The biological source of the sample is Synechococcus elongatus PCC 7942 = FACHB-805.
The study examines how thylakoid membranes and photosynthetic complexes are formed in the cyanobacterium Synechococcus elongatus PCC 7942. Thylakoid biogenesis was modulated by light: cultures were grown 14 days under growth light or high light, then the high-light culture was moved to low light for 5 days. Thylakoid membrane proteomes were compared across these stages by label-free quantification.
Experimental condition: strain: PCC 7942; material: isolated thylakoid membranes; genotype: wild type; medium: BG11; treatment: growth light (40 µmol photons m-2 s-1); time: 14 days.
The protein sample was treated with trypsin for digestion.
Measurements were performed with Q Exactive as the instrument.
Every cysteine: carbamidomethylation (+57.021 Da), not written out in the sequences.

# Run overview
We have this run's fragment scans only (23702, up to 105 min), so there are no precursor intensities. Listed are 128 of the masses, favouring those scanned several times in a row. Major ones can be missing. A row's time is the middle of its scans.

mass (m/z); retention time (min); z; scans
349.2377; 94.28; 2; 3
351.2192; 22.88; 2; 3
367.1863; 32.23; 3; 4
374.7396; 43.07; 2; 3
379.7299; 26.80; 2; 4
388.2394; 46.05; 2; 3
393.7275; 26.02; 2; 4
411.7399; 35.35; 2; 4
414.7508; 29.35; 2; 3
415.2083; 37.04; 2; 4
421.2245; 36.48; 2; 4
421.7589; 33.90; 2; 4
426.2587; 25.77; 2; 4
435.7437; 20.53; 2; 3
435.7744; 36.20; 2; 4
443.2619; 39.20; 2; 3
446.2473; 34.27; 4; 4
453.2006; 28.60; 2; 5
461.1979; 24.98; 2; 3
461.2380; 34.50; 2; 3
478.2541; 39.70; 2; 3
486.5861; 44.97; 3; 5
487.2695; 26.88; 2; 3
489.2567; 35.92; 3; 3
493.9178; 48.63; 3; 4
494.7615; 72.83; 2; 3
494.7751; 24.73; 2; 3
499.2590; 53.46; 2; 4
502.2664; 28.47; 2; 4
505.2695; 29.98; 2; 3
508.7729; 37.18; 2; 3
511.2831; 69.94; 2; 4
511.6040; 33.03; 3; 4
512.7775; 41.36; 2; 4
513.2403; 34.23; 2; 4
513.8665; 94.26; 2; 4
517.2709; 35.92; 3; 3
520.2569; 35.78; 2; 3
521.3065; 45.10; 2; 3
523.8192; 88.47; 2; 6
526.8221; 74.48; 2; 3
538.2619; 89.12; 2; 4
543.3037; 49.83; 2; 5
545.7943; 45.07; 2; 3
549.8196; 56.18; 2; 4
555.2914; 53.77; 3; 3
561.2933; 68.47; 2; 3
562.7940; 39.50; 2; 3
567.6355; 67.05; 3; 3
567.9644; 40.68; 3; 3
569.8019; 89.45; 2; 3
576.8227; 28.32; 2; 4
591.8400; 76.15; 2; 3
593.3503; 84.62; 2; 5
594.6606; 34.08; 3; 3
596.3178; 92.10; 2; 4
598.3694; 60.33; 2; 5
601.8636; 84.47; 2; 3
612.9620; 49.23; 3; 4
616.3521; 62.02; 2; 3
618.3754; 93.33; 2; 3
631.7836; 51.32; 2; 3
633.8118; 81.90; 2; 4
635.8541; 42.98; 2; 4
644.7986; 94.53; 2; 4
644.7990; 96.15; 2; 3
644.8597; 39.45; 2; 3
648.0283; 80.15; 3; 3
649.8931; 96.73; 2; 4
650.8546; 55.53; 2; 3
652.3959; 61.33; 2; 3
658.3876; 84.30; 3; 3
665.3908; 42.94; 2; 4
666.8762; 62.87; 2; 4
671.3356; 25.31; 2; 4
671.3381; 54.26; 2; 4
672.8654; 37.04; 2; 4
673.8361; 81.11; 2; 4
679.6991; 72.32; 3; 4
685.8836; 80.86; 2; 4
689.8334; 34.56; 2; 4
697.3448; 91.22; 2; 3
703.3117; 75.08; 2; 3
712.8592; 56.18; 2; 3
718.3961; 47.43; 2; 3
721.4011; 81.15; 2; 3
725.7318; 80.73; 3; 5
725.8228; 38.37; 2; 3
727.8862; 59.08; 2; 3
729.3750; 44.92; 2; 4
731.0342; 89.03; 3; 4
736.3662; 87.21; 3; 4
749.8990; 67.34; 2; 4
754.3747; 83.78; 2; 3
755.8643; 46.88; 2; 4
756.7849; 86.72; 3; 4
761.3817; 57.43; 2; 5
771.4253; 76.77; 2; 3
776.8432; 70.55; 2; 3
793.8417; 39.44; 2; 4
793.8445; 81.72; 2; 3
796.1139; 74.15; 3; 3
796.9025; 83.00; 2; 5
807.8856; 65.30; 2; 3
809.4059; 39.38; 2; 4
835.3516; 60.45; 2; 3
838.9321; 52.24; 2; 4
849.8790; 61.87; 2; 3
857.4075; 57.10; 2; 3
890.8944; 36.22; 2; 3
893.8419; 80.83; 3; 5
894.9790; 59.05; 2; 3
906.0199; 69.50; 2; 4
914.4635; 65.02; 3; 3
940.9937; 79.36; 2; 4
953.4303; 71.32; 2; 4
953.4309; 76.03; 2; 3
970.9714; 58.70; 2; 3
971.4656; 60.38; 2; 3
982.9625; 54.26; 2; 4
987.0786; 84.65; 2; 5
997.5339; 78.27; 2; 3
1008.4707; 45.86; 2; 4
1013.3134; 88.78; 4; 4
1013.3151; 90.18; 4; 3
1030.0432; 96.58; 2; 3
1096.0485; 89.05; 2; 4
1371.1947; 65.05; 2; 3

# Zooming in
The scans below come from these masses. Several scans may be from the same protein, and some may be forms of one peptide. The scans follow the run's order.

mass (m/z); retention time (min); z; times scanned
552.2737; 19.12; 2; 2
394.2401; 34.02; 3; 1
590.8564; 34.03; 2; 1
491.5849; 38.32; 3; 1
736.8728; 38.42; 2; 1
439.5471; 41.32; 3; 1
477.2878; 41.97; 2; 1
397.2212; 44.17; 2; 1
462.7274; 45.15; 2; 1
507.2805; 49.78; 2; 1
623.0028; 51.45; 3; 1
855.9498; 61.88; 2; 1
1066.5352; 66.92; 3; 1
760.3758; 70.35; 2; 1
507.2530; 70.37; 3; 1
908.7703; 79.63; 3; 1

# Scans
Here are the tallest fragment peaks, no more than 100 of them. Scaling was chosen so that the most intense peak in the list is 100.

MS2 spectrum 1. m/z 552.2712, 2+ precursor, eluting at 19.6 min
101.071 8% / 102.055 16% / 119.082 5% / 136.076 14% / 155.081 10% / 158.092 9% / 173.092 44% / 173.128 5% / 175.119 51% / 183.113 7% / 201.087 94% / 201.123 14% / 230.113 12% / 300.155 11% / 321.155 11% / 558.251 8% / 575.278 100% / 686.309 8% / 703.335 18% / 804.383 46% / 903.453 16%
Match: AEVTQPTSDR
Conf.: 99%
Alternatives: n/a
Protein: DUF2854 domain-containing protein (Synpcc7942_1497, Q31N42)
Ions assigned:
m/z 101.071: Imm-Q
m/z 102.055: Imm-E
m/z 158.092: y1-NH3
m/z 173.092: a2
m/z 173.128: internal-VT-CO
m/z 175.119: y1
m/z 183.113: internal-VT-H2O
m/z 201.087: b2
m/z 201.123: internal-VT
m/z 230.113: internal-TQ
m/z 300.155: b3
m/z 558.251: y5-NH3
m/z 575.278: y5
m/z 686.309: y6-NH3
m/z 703.335: y6
m/z 804.383: y7
m/z 903.453: y8

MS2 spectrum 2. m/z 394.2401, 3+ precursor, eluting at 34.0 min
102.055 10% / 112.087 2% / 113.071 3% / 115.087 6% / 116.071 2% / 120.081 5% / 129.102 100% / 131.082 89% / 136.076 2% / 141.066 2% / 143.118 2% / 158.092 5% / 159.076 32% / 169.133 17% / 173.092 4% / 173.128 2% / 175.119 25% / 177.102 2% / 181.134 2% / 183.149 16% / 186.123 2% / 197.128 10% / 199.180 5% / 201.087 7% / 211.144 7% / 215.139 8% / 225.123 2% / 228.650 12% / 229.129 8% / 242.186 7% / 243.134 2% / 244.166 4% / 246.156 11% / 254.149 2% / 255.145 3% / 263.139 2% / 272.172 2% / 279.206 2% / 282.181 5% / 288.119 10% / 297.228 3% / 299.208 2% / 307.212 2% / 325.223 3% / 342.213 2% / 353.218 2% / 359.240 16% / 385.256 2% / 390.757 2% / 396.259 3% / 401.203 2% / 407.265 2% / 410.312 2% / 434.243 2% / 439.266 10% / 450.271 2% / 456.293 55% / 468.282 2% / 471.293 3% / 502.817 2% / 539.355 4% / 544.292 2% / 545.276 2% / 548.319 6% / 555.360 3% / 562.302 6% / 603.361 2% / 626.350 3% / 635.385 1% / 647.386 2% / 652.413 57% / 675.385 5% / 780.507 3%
Match: SAELKPVPLAR
Conf.: 99%
Alternatives: n/a
Protein: DUF2854 domain-containing protein (Synpcc7942_1497, Q31N42)
Ions assigned:
m/z 102.055: Imm-E
m/z 112.087: Imm-R-NH3
m/z 131.082: a2
m/z 141.066: b2-H2O
m/z 158.092: y1-NH3
m/z 159.076: b2
m/z 169.133: internal-PV-CO
m/z 173.092: internal-AE-CO
m/z 175.119: y1
m/z 183.149: internal-PL-CO
m/z 197.128: internal-PV
m/z 201.087: internal-AE
m/z 211.144: internal-PL
m/z 215.139: internal-EL-CO
m/z 225.123: internal-EL-H2O
m/z 228.650: y4++
m/z 229.129: y2-NH3
m/z 242.186: internal-LK
m/z 243.134: internal-EL
m/z 246.156: y2
m/z 282.181: internal-PLA
m/z 288.119: b3
m/z 325.223: internal-KPV
m/z 342.213: y3-NH3
m/z 359.240: y3
m/z 390.757: y7++
m/z 401.203: b4
m/z 407.265: internal-PVPL
m/z 439.266: y4-NH3
m/z 456.293: y4
m/z 468.282: b9++
m/z 502.817: y9-H2O++
m/z 555.360: y5
m/z 626.350: b6
m/z 635.385: y6-NH3
m/z 652.413: y6
m/z 780.507: y7

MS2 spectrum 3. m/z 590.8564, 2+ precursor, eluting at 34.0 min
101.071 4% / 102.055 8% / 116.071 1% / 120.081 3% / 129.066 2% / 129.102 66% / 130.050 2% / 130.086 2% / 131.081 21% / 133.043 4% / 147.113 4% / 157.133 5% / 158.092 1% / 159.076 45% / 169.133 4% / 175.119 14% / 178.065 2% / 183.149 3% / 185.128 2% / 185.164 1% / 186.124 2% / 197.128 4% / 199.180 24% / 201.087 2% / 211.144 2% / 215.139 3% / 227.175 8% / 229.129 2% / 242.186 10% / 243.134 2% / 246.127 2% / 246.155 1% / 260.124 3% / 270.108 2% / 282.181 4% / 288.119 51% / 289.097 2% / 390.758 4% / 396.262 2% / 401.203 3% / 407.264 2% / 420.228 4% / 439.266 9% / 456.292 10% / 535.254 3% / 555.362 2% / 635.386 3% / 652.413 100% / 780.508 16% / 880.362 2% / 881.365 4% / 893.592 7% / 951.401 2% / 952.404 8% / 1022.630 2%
The same neutral mass as scan 2, in a different charge state and at about the same time. Recurring here: scan 2's b4, y1, y2, y4, y5, y6, y7 and y7++.
Match: SAELKPVPLAR
Conf.: 99%
Alternatives: n/a
Protein: DUF2854 domain-containing protein (Synpcc7942_1497, Q31N42)
Ions assigned:
m/z 102.055: Imm-E
m/z 131.081: a2
m/z 157.133: internal-LA-CO
m/z 158.092: y1-NH3
m/z 159.076: b2
m/z 169.133: internal-PV-CO
m/z 175.119: y1
m/z 183.149: internal-PL-CO
m/z 185.128: internal-LA
m/z 197.128: internal-PV
m/z 201.087: internal-AE
m/z 211.144: internal-PL
m/z 215.139: internal-EL-CO
m/z 229.129: y2-NH3
m/z 242.186: internal-LK
m/z 243.134: internal-EL
m/z 246.155: y2
m/z 260.124: a3
m/z 270.108: b3-H2O
m/z 282.181: internal-PLA
m/z 288.119: b3
m/z 390.758: y7++
m/z 401.203: b4
m/z 407.264: internal-PVPL
m/z 439.266: y4-NH3
m/z 456.292: y4
m/z 555.362: y5
m/z 635.386: y6-NH3
m/z 652.413: y6
m/z 780.508: y7
m/z 893.592: y8
m/z 1022.630: y9

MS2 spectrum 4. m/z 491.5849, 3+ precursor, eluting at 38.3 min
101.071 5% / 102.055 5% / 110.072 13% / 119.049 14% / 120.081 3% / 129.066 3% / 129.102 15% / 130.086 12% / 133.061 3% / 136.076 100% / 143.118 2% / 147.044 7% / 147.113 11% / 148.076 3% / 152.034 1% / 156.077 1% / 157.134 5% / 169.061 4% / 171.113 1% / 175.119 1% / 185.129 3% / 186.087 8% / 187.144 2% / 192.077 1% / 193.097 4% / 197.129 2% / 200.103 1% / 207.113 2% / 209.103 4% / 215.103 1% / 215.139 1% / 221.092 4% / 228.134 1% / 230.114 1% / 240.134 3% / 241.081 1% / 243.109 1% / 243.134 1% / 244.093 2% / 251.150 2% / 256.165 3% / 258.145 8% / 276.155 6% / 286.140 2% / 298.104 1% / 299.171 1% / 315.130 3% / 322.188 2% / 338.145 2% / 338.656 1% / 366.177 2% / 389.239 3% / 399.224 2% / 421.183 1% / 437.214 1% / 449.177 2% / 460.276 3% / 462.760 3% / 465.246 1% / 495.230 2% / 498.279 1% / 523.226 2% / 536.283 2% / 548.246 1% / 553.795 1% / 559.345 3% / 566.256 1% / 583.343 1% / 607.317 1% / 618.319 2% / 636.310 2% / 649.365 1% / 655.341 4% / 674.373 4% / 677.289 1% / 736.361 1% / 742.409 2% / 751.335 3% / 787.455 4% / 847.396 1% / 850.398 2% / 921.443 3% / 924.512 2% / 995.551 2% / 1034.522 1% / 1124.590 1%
Match: YGQEAHLDVALEK
Conf.: 99%
Alternatives: n/a
Protein: DUF2854 domain-containing protein (Synpcc7942_1497, Q31N42)
Ions assigned:
m/z 101.071: Imm-Q
m/z 102.055: Imm-E
m/z 110.072: Imm-H
m/z 129.102: y1-H2O
m/z 130.086: y1-NH3
m/z 136.076: Imm-Y
m/z 143.118: internal-VA-CO
m/z 147.113: y1
m/z 157.134: internal-AL-CO
m/z 171.113: internal-VA
m/z 185.129: internal-AL
m/z 186.087: internal-GQ
m/z 193.097: a2
m/z 209.103: internal-AH
m/z 215.103: internal-DV
m/z 215.139: internal-LE-CO
m/z 221.092: b2
m/z 243.134: internal-LE
m/z 251.150: internal-HL
m/z 258.145: y2-H2O
m/z 276.155: y2
m/z 286.140: internal-DVA
m/z 315.130: internal-GQE
m/z 322.188: internal-AHL
m/z 338.145: internal-EAH
m/z 366.177: internal-HLD
m/z 389.239: y3
m/z 399.224: internal-LDVA
m/z 437.214: internal-AHLD
m/z 460.276: y4
m/z 462.760: y8++
m/z 465.246: internal-HLDV
m/z 498.279: y9++
m/z 553.795: y10-H2O++
m/z 559.345: y5
m/z 618.319: y11-NH3++
m/z 655.341: y12++
m/z 674.373: y6
m/z 787.455: y7
m/z 924.512: y8
m/z 995.551: y9
m/z 1124.590: y10

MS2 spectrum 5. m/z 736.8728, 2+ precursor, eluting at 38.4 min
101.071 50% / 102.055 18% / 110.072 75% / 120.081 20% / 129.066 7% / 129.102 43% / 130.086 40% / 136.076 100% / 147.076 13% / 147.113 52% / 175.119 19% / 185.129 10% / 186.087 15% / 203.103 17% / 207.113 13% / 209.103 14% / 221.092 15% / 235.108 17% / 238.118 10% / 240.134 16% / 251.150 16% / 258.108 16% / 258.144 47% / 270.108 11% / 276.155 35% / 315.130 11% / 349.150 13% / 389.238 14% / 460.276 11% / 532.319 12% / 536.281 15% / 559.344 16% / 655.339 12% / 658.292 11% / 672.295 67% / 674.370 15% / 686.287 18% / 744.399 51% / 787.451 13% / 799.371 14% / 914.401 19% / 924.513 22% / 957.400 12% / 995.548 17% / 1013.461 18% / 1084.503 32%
The same neutral mass as scan 4, at another charge and at about the same time. The peaks in common include scan 4's y3, y4, y5, y6, y7, y8, y9 and y12++.
Match: YGQEAHLDVALEK
Conf.: 99%
Alternatives: n/a
Protein: DUF2854 domain-containing protein (Synpcc7942_1497, Q31N42)
Ions assigned:
m/z 101.071: Imm-Q
m/z 102.055: Imm-E
m/z 110.072: Imm-H
m/z 129.102: y1-H2O
m/z 130.086: y1-NH3
m/z 136.076: Imm-Y
m/z 147.113: y1
m/z 185.129: internal-AL
m/z 186.087: internal-GQ
m/z 209.103: internal-AH
m/z 221.092: b2
m/z 251.150: internal-HL
m/z 258.108: internal-QE
m/z 258.144: y2-H2O
m/z 276.155: y2
m/z 315.130: internal-GQE
m/z 349.150: b3
m/z 389.238: y3
m/z 460.276: y4
m/z 559.344: y5
m/z 655.339: y12++
m/z 658.292: a6
m/z 674.370: y6
m/z 686.287: b6
m/z 787.451: y7
m/z 799.371: b7
m/z 914.401: b8
m/z 924.513: y8
m/z 995.548: y9
m/z 1013.461: b9
m/z 1084.503: b10

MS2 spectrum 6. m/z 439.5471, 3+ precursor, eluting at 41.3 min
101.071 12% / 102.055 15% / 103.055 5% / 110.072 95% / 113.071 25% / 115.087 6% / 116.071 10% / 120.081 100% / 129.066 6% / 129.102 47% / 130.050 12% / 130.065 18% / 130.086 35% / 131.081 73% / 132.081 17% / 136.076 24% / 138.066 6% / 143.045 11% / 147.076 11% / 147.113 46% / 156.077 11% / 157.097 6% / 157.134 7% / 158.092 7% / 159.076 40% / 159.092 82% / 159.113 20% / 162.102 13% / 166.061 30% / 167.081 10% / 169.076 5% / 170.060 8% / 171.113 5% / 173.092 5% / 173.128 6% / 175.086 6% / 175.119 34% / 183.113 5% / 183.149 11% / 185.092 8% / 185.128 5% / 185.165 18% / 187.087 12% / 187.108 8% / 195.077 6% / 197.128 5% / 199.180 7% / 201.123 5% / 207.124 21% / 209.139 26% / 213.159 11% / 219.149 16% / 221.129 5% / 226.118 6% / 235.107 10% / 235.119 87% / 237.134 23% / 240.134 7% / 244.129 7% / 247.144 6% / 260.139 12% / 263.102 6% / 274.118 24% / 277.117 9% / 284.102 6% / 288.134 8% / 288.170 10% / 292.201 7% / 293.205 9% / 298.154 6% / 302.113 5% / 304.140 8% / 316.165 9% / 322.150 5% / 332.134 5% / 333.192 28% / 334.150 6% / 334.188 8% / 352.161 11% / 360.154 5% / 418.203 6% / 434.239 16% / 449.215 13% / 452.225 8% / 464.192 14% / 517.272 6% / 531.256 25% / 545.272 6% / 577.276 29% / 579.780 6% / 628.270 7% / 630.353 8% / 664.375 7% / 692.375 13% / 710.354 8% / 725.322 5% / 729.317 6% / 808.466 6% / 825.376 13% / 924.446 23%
Match: ASPHVDFETWK
Conf.: 99%
Alternatives: n/a
Protein: DUF2854 domain-containing protein (Synpcc7942_1497, Q31N42)
Ions assigned:
m/z 102.055: Imm-E
m/z 110.072: Imm-H
m/z 120.081: Imm-F
m/z 129.102: y1-H2O
m/z 130.086: y1-NH3
m/z 131.081: a2
m/z 147.113: y1
m/z 159.076: b2
m/z 159.092: Imm-W
m/z 304.140: internal-SPH-H2O
m/z 316.165: y2-NH3
m/z 322.150: internal-SPH
m/z 333.192: y2
m/z 334.188: internal-PHV
m/z 352.161: internal-HVD
m/z 434.239: y3
m/z 449.215: internal-PHVD
m/z 531.256: y8++
m/z 545.272: y4-H2O
m/z 579.780: y9++
m/z 710.354: y5
m/z 725.322: internal-PHVDFE
m/z 825.376: y6
m/z 924.446: y7

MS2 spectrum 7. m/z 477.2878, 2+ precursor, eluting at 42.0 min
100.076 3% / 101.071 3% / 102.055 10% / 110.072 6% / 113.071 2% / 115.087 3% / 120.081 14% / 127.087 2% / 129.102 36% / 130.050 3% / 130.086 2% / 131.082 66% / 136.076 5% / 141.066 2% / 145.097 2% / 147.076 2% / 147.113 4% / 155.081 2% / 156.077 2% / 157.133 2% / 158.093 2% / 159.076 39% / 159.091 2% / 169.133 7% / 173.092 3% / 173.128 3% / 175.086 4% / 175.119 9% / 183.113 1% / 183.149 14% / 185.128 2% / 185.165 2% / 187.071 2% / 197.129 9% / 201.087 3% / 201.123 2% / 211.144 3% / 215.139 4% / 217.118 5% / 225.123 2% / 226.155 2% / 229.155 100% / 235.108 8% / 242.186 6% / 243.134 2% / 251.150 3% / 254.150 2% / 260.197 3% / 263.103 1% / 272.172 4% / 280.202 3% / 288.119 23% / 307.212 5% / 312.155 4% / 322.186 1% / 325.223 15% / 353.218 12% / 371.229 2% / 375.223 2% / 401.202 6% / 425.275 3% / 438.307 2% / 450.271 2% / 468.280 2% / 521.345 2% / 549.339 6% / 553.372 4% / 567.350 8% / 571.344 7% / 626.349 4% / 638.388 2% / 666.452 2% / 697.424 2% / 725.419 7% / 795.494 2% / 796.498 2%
Relative to scan 3, this peptide measures about 227.14 Da lighter. Shared peaks include scan 3's b2, b3 and b4. Shifted by that mass: scan 3's y4 to 229.155 (y2 here), y6 to 425.275 (y4 here), y7 to 553.372 (y5 here), y8 to 666.452 (y6 here), y9 to 795.494 (y7 here).
Match: SAELKPVPL
Conf.: 99%
Alternatives: n/a
Protein: DUF2854 domain-containing protein (Synpcc7942_1497, Q31N42)
Ions assigned:
m/z 102.055: Imm-E
m/z 131.082: a2
m/z 141.066: b2-H2O
m/z 159.076: b2
m/z 169.133: internal-PV-CO
m/z 173.092: internal-AE-CO
m/z 197.129: internal-PV
m/z 201.087: internal-AE
m/z 211.144: y2-H2O
m/z 215.139: internal-EL-CO
m/z 225.123: internal-EL-H2O
m/z 226.155: internal-KP
m/z 229.155: y2
m/z 242.186: internal-LK
m/z 243.134: internal-EL
m/z 288.119: b3
m/z 325.223: internal-KPV
m/z 353.218: internal-ELK-H2O
m/z 371.229: internal-ELK
m/z 401.202: b4
m/z 425.275: y4
m/z 438.307: internal-LKPV
m/z 468.280: p-H2O++
m/z 553.372: y5
m/z 626.349: b6
m/z 666.452: y6
m/z 697.424: a7
m/z 725.419: b7
m/z 795.494: y7
m/z 796.498: y7 13C

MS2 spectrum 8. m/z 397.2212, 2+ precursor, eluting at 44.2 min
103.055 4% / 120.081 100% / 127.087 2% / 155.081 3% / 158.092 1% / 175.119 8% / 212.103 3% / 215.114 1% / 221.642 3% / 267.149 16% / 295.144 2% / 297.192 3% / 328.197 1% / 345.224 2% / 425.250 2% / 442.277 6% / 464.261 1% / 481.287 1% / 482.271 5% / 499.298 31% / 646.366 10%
Match: FFGPGLR
Conf.: 99%
Alternatives: n/a
Protein: DUF2854 domain-containing protein (Synpcc7942_1497, Q31N42)
Ions assigned:
m/z 120.081: Imm-F
m/z 127.087: internal-GP-CO
m/z 155.081: internal-GP
m/z 158.092: y1-NH3
m/z 175.119: y1
m/z 212.103: internal-GPG
m/z 221.642: y4++
m/z 267.149: a2
m/z 295.144: b2
m/z 328.197: y3-NH3
m/z 345.224: y3
m/z 425.250: y4-NH3
m/z 442.277: y4
m/z 482.271: y5-NH3
m/z 499.298: y5
m/z 646.366: y6

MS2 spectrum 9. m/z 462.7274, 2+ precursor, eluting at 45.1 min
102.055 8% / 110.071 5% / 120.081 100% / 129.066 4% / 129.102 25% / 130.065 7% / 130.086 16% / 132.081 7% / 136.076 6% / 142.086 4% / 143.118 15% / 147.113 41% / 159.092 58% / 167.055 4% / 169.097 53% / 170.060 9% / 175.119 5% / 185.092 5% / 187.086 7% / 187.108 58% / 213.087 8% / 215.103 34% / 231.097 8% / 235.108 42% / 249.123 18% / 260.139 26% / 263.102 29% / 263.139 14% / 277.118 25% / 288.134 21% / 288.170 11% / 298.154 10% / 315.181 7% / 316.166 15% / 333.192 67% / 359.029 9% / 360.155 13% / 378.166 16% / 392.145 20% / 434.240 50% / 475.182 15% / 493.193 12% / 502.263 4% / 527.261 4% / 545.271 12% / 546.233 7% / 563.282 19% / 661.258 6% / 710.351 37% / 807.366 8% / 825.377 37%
Compared with scan 6, the neutral mass is about 392.18 Da lighter. The peaks in common include scan 6's y1, y2, y3, y5 and y6.
Match: VDFETWK
Conf.: 99%
Alternatives: n/a
Protein: DUF2854 domain-containing protein (Synpcc7942_1497, Q31N42)
Ions assigned:
m/z 102.055: Imm-E
m/z 120.081: Imm-F
m/z 129.102: y1-H2O
m/z 130.086: y1-NH3
m/z 147.113: y1
m/z 159.092: Imm-W
m/z 187.108: a2
m/z 213.087: internal-ET-H2O
m/z 215.103: b2
m/z 231.097: internal-ET
m/z 235.108: internal-DF-CO
m/z 249.123: internal-FE-CO
m/z 260.139: internal-TW-CO
m/z 263.102: internal-DF
m/z 277.118: internal-FE
m/z 288.134: internal-TW
m/z 315.181: y2-H2O
m/z 316.166: y2-NH3
m/z 333.192: y2
m/z 360.155: internal-FET-H2O
m/z 378.166: internal-FET
m/z 392.145: internal-DFE
m/z 434.240: y3
m/z 493.193: internal-DFET
m/z 545.271: y4-H2O
m/z 563.282: y4
m/z 710.351: y5
m/z 807.366: y6-H2O
m/z 825.377: y6

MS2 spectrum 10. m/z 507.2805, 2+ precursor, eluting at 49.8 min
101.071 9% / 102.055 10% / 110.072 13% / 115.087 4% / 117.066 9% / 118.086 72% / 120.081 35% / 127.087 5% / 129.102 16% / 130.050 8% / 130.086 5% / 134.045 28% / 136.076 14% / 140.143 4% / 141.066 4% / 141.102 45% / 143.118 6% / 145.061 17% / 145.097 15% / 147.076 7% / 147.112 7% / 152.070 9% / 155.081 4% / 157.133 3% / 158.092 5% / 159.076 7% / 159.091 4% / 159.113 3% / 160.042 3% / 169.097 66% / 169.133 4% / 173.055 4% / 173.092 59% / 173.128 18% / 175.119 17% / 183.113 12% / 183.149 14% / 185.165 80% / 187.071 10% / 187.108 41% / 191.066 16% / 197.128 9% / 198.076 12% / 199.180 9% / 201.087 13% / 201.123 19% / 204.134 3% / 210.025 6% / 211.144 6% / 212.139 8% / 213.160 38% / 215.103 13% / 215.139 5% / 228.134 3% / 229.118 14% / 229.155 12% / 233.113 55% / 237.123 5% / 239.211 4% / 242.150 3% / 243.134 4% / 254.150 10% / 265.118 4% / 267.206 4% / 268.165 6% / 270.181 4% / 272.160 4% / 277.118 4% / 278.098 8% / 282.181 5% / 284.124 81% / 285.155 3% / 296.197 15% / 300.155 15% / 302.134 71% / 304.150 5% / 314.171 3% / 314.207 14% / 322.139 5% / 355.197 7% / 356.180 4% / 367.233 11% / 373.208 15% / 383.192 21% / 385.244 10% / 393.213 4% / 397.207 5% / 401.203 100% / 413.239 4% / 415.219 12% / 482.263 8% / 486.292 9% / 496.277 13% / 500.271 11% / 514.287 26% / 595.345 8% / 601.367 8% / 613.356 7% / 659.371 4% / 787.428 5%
Match: IVTAEVPADV
Conf.: 99%
Alternatives: n/a
Protein: DUF2854 domain-containing protein (Synpcc7942_1497, Q31N42)
Ions assigned:
m/z 102.055: Imm-E
m/z 118.086: y1
m/z 185.165: a2
m/z 213.160: b2
m/z 215.103: y2-H2O
m/z 233.113: y2
m/z 254.150: internal-VTA-H2O
m/z 268.165: internal-VPA
m/z 272.160: internal-VTA
m/z 284.124: internal-PAD
m/z 296.197: b3-H2O
m/z 300.155: internal-AEV
m/z 302.134: internal-TAE
m/z 304.150: y3
m/z 314.207: b3
m/z 367.233: b4-H2O
m/z 383.192: y4-H2O
m/z 385.244: b4
m/z 397.207: internal-AEVP
m/z 401.203: y4
m/z 482.263: y5-H2O
m/z 486.292: a5
m/z 496.277: b5-H2O
m/z 500.271: y5
m/z 514.287: b5
m/z 595.345: b6-H2O
m/z 613.356: b6

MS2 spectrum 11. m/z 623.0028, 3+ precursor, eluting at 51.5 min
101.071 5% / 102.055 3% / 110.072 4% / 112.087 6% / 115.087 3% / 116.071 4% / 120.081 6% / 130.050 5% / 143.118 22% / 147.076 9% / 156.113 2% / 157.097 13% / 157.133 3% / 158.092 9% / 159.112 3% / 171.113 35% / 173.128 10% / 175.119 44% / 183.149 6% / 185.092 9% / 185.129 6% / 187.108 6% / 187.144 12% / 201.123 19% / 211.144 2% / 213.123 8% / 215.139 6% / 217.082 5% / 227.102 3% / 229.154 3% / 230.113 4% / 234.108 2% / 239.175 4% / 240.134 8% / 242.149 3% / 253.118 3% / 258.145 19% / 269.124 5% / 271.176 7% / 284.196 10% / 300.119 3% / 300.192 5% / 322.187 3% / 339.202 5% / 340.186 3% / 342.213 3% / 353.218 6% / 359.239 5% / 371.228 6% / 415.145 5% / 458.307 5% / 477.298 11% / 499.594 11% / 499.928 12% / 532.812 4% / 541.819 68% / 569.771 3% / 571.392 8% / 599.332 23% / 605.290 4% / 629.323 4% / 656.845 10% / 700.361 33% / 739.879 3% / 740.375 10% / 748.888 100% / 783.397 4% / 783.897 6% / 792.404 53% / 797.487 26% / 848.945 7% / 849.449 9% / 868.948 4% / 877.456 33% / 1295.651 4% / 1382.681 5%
Match: LGLSPSDDERPELVALR
Conf.: 99%
Alternatives: n/a
Protein: DUF2854 domain-containing protein (Synpcc7942_1497, Q31N42)
Ions assigned:
m/z 102.055: Imm-E
m/z 112.087: Imm-R-NH3
m/z 143.118: a2
m/z 157.097: internal-SP-CO
m/z 157.133: internal-AL-CO
m/z 158.092: y1-NH3
m/z 171.113: b2
m/z 173.128: internal-LS-CO
m/z 175.119: y1
m/z 185.092: internal-SP
m/z 185.129: internal-AL
m/z 201.123: internal-LS
m/z 227.102: internal-PE
m/z 240.134: internal-GLS-H2O
m/z 258.145: internal-GLS
m/z 271.176: y2-NH3
m/z 284.196: b3
m/z 300.119: internal-PSD
m/z 340.186: internal-PEL
m/z 342.213: y3-NH3
m/z 353.218: b4-H2O
m/z 359.239: y3
m/z 371.228: b4
m/z 415.145: internal-PSDD
m/z 458.307: y4
m/z 477.298: y8++
m/z 532.812: y9-H2O++
m/z 541.819: y9++
m/z 571.392: y5
m/z 599.332: y10++
m/z 656.845: y11++
m/z 700.361: y12++
m/z 739.879: y13-H2O++
m/z 740.375: y13-NH3++
m/z 748.888: y13++
m/z 783.397: y14-H2O++
m/z 783.897: y14-NH3++
m/z 792.404: y14++
m/z 797.487: y7
m/z 848.945: y15++
m/z 849.449: y15++ 13C
m/z 868.948: y16-NH3++
m/z 877.456: y16++
m/z 1295.651: y11-NH3
m/z 1382.681: y12-NH3

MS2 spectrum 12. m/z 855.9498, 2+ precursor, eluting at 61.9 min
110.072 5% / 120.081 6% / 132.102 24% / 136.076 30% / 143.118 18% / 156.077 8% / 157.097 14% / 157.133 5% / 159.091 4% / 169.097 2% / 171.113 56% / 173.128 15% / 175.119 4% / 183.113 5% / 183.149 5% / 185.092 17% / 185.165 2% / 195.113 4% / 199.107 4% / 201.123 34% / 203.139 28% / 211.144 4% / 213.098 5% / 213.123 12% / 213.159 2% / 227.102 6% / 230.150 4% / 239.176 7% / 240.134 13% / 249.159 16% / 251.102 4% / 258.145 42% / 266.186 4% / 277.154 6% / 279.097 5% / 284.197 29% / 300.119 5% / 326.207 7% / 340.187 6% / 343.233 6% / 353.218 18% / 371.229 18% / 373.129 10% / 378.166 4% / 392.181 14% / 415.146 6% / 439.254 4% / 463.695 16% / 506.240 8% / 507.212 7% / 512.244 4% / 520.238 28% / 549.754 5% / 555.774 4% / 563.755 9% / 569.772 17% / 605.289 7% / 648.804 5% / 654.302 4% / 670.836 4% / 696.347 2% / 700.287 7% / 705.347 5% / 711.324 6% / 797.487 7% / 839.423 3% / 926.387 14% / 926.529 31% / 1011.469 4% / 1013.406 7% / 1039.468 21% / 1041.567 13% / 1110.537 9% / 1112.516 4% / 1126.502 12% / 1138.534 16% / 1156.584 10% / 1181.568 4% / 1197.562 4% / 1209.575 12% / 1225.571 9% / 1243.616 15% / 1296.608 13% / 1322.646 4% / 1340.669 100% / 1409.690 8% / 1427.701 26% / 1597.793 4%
Compared with scan 11, the neutral mass is about 156.10 Da lighter. The peaks in common include that scan's b2, b3 and b4. Shifted by that mass, divided by the ion's charge: scan 11's y3 to 203.139 (y2 here), y13++ to 670.836 (y12++ here).
Match: LGLSPSDDERPELVAL
Conf.: 99%
Alternatives: n/a
Protein: DUF2854 domain-containing protein (Synpcc7942_1497, Q31N42)
Ions assigned:
m/z 132.102: y1
m/z 143.118: a2
m/z 157.097: internal-SP-CO
m/z 171.113: b2
m/z 173.128: internal-LS-CO
m/z 183.113: internal-LS-H2O
m/z 185.092: internal-SP
m/z 185.165: internal-LV-CO
m/z 199.107: internal-PE-CO
m/z 201.123: internal-LS
m/z 203.139: y2
m/z 213.159: internal-LV
m/z 227.102: internal-PE
m/z 240.134: internal-GLS-H2O
m/z 258.145: internal-GLS
m/z 266.186: b3-H2O
m/z 284.197: b3
m/z 300.119: internal-PSD
m/z 340.187: internal-PEL
m/z 343.233: a4
m/z 353.218: b4-H2O
m/z 371.229: b4
m/z 415.146: internal-PSDD
m/z 439.254: internal-PELV
m/z 512.244: internal-ERPE
m/z 648.804: b12++
m/z 670.836: y12++
m/z 696.347: b13-H2O++
m/z 700.287: internal-PSDDER
m/z 705.347: b13++
m/z 797.487: y7
m/z 926.529: y8
m/z 1041.567: y9
m/z 1156.584: y10
m/z 1243.616: y11
m/z 1296.608: b12
m/z 1322.646: y12-H2O
m/z 1340.669: y12
m/z 1409.690: b13
m/z 1427.701: y13
m/z 1597.793: y15

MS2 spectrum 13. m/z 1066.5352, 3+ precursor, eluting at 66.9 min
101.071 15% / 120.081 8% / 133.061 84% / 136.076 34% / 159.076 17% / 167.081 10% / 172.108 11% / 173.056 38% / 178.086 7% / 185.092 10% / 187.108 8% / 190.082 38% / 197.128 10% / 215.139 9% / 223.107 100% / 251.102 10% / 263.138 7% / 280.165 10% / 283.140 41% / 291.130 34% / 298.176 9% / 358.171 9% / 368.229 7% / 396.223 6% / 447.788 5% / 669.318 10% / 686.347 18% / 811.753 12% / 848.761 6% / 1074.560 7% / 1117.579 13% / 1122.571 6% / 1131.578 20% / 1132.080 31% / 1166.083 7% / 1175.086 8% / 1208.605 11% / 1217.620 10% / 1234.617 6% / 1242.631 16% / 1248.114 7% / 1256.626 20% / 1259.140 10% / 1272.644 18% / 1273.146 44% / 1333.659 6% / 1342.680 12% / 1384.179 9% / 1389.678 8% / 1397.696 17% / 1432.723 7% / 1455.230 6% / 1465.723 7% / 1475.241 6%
Match: unidentified

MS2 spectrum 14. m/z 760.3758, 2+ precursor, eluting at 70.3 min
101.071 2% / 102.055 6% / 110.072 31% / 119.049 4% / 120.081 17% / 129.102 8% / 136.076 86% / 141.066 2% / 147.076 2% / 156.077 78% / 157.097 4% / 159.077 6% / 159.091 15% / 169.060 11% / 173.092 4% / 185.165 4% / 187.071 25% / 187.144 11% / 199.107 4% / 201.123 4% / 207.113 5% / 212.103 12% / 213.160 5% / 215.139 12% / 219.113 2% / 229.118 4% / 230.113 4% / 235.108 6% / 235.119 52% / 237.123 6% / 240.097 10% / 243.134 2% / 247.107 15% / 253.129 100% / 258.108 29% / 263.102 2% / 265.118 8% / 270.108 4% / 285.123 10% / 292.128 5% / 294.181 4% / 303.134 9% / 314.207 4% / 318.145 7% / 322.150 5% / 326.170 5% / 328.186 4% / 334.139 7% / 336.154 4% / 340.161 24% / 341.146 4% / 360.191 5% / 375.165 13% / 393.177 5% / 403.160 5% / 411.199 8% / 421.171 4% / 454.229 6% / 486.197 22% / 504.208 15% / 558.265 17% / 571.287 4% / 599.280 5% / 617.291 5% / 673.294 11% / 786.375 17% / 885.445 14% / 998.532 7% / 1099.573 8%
Match: EGAYTLVLDFASPH
Conf.: 99%
Alternatives: n/a
Protein: DUF2854 domain-containing protein (Synpcc7942_1497, Q31N42)
Ions assigned:
m/z 102.055: a1
m/z 110.072: Imm-H
m/z 120.081: Imm-F
m/z 136.076: Imm-Y
m/z 156.077: y1
m/z 159.077: a2
m/z 169.060: b2-H2O
m/z 185.165: internal-LV-CO
m/z 187.071: b2
m/z 187.144: internal-TL-CO
m/z 201.123: internal-LD-CO
m/z 207.113: internal-AY-CO
m/z 213.160: internal-LV
m/z 215.139: internal-TL
m/z 219.113: internal-FA
m/z 229.118: internal-LD
m/z 230.113: a3
m/z 235.108: internal-AY
m/z 235.119: y2-H2O
m/z 237.123: internal-YT-CO
m/z 240.097: b3-H2O
m/z 247.107: internal-YT-H2O
m/z 253.129: y2
m/z 258.108: b3
m/z 263.102: internal-DF
m/z 265.118: internal-YT
m/z 292.128: internal-GAY
m/z 314.207: internal-TLV
m/z 318.145: internal-AYT-H2O
m/z 322.150: y3-H2O
m/z 328.186: internal-VLD
m/z 334.139: internal-DFA
m/z 336.154: internal-AYT
m/z 340.161: y3
m/z 393.177: a4
m/z 403.160: b4-H2O
m/z 411.199: y4
m/z 421.171: b4
m/z 504.208: b5-H2O
m/z 558.265: y5
m/z 617.291: b6-H2O
m/z 673.294: y6
m/z 786.375: y7
m/z 885.445: y8
m/z 998.532: y9
m/z 1099.573: y10

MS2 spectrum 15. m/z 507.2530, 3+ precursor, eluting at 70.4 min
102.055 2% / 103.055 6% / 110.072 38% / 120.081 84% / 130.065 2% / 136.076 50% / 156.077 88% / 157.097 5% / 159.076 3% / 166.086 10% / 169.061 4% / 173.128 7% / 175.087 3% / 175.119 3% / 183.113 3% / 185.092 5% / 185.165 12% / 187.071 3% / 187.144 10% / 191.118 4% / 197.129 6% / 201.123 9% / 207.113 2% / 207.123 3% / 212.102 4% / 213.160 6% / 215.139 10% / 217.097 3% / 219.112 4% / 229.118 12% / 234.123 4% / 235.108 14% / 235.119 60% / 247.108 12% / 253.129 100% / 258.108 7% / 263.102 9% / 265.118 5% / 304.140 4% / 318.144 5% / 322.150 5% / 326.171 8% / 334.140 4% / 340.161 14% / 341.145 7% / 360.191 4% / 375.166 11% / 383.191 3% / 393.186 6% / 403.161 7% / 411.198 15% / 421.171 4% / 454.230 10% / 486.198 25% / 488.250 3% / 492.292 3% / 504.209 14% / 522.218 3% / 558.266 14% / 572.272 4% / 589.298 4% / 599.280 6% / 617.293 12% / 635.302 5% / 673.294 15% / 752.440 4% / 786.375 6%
Same neutral mass as scan 14, at another charge and at about the same time. Recurring here: scan 14's b4, y1, y2, y3, y4, y5, y6 and y7.
Match: EGAYTLVLDFASPH
Conf.: 99%
Alternatives: n/a
Protein: DUF2854 domain-containing protein (Synpcc7942_1497, Q31N42)
Ions assigned:
m/z 102.055: a1
m/z 110.072: Imm-H
m/z 120.081: Imm-F
m/z 136.076: Imm-Y
m/z 156.077: y1
m/z 157.097: internal-SP-CO
m/z 159.076: a2
m/z 169.061: b2-H2O
m/z 185.092: internal-SP
m/z 185.165: internal-LV-CO
m/z 187.071: b2
m/z 187.144: internal-TL-CO
m/z 191.118: internal-FA-CO
m/z 197.129: internal-TL-H2O
m/z 201.123: internal-LD-CO
m/z 207.113: internal-AY-CO
m/z 213.160: internal-LV
m/z 215.139: internal-TL
m/z 219.112: internal-FA
m/z 229.118: internal-LD
m/z 235.108: internal-AY
m/z 235.119: y2-H2O
m/z 247.108: internal-YT-H2O
m/z 253.129: y2
m/z 258.108: b3
m/z 263.102: internal-DF
m/z 265.118: internal-YT
m/z 322.150: y3-H2O
m/z 334.140: internal-DFA
m/z 340.161: y3
m/z 393.186: y4-H2O
m/z 403.161: b4-H2O
m/z 411.198: y4
m/z 421.171: b4
m/z 504.209: b5-H2O
m/z 522.218: b5
m/z 558.266: y5
m/z 617.293: b6-H2O
m/z 635.302: b6
m/z 673.294: y6
m/z 786.375: y7

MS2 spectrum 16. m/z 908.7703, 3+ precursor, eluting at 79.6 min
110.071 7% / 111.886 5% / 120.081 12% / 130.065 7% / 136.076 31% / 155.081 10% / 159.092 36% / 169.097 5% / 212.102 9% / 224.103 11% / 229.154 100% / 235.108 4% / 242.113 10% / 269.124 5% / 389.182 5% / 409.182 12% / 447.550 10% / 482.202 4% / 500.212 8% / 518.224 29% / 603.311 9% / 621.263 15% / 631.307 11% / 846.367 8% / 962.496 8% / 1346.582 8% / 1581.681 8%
Match: unassigned

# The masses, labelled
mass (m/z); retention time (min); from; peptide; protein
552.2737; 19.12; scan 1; AEVTQPTSDR; DUF2854 domain-containing protein (Q31N42)
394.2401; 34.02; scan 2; SAELKPVPLAR; DUF2854 domain-containing protein (Q31N42)
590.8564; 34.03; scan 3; SAELKPVPLAR; DUF2854 domain-containing protein (Q31N42)
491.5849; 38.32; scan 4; YGQEAHLDVALEK; DUF2854 domain-containing protein (Q31N42)
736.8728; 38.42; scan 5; YGQEAHLDVALEK; DUF2854 domain-containing protein (Q31N42)
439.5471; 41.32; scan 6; ASPHVDFETWK; DUF2854 domain-containing protein (Q31N42)
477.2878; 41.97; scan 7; SAELKPVPL; DUF2854 domain-containing protein (Q31N42)
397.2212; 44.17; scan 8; FFGPGLR; DUF2854 domain-containing protein (Q31N42)
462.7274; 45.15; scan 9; VDFETWK; DUF2854 domain-containing protein (Q31N42)
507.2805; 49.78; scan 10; IVTAEVPADV; DUF2854 domain-containing protein (Q31N42)
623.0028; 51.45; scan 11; LGLSPSDDERPELVALR; DUF2854 domain-containing protein (Q31N42)
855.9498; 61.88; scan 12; LGLSPSDDERPELVAL; DUF2854 domain-containing protein (Q31N42)
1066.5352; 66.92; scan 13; unknown; -
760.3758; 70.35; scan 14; EGAYTLVLDFASPH; DUF2854 domain-containing protein (Q31N42)
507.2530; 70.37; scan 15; EGAYTLVLDFASPH; DUF2854 domain-containing protein (Q31N42)
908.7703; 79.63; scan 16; unknown; -

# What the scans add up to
- Scans 1, 2, 3, 4, 5, 6, 7, 8, 9, 10, 11, 12, 14 and 15: 11 peptides of DUF2854 domain-containing protein (Synpcc7942_1497, Q31N42). These scans cover residues 53-63, 92-121, 126-146, 155-171 and 177-186 of its 186 residues.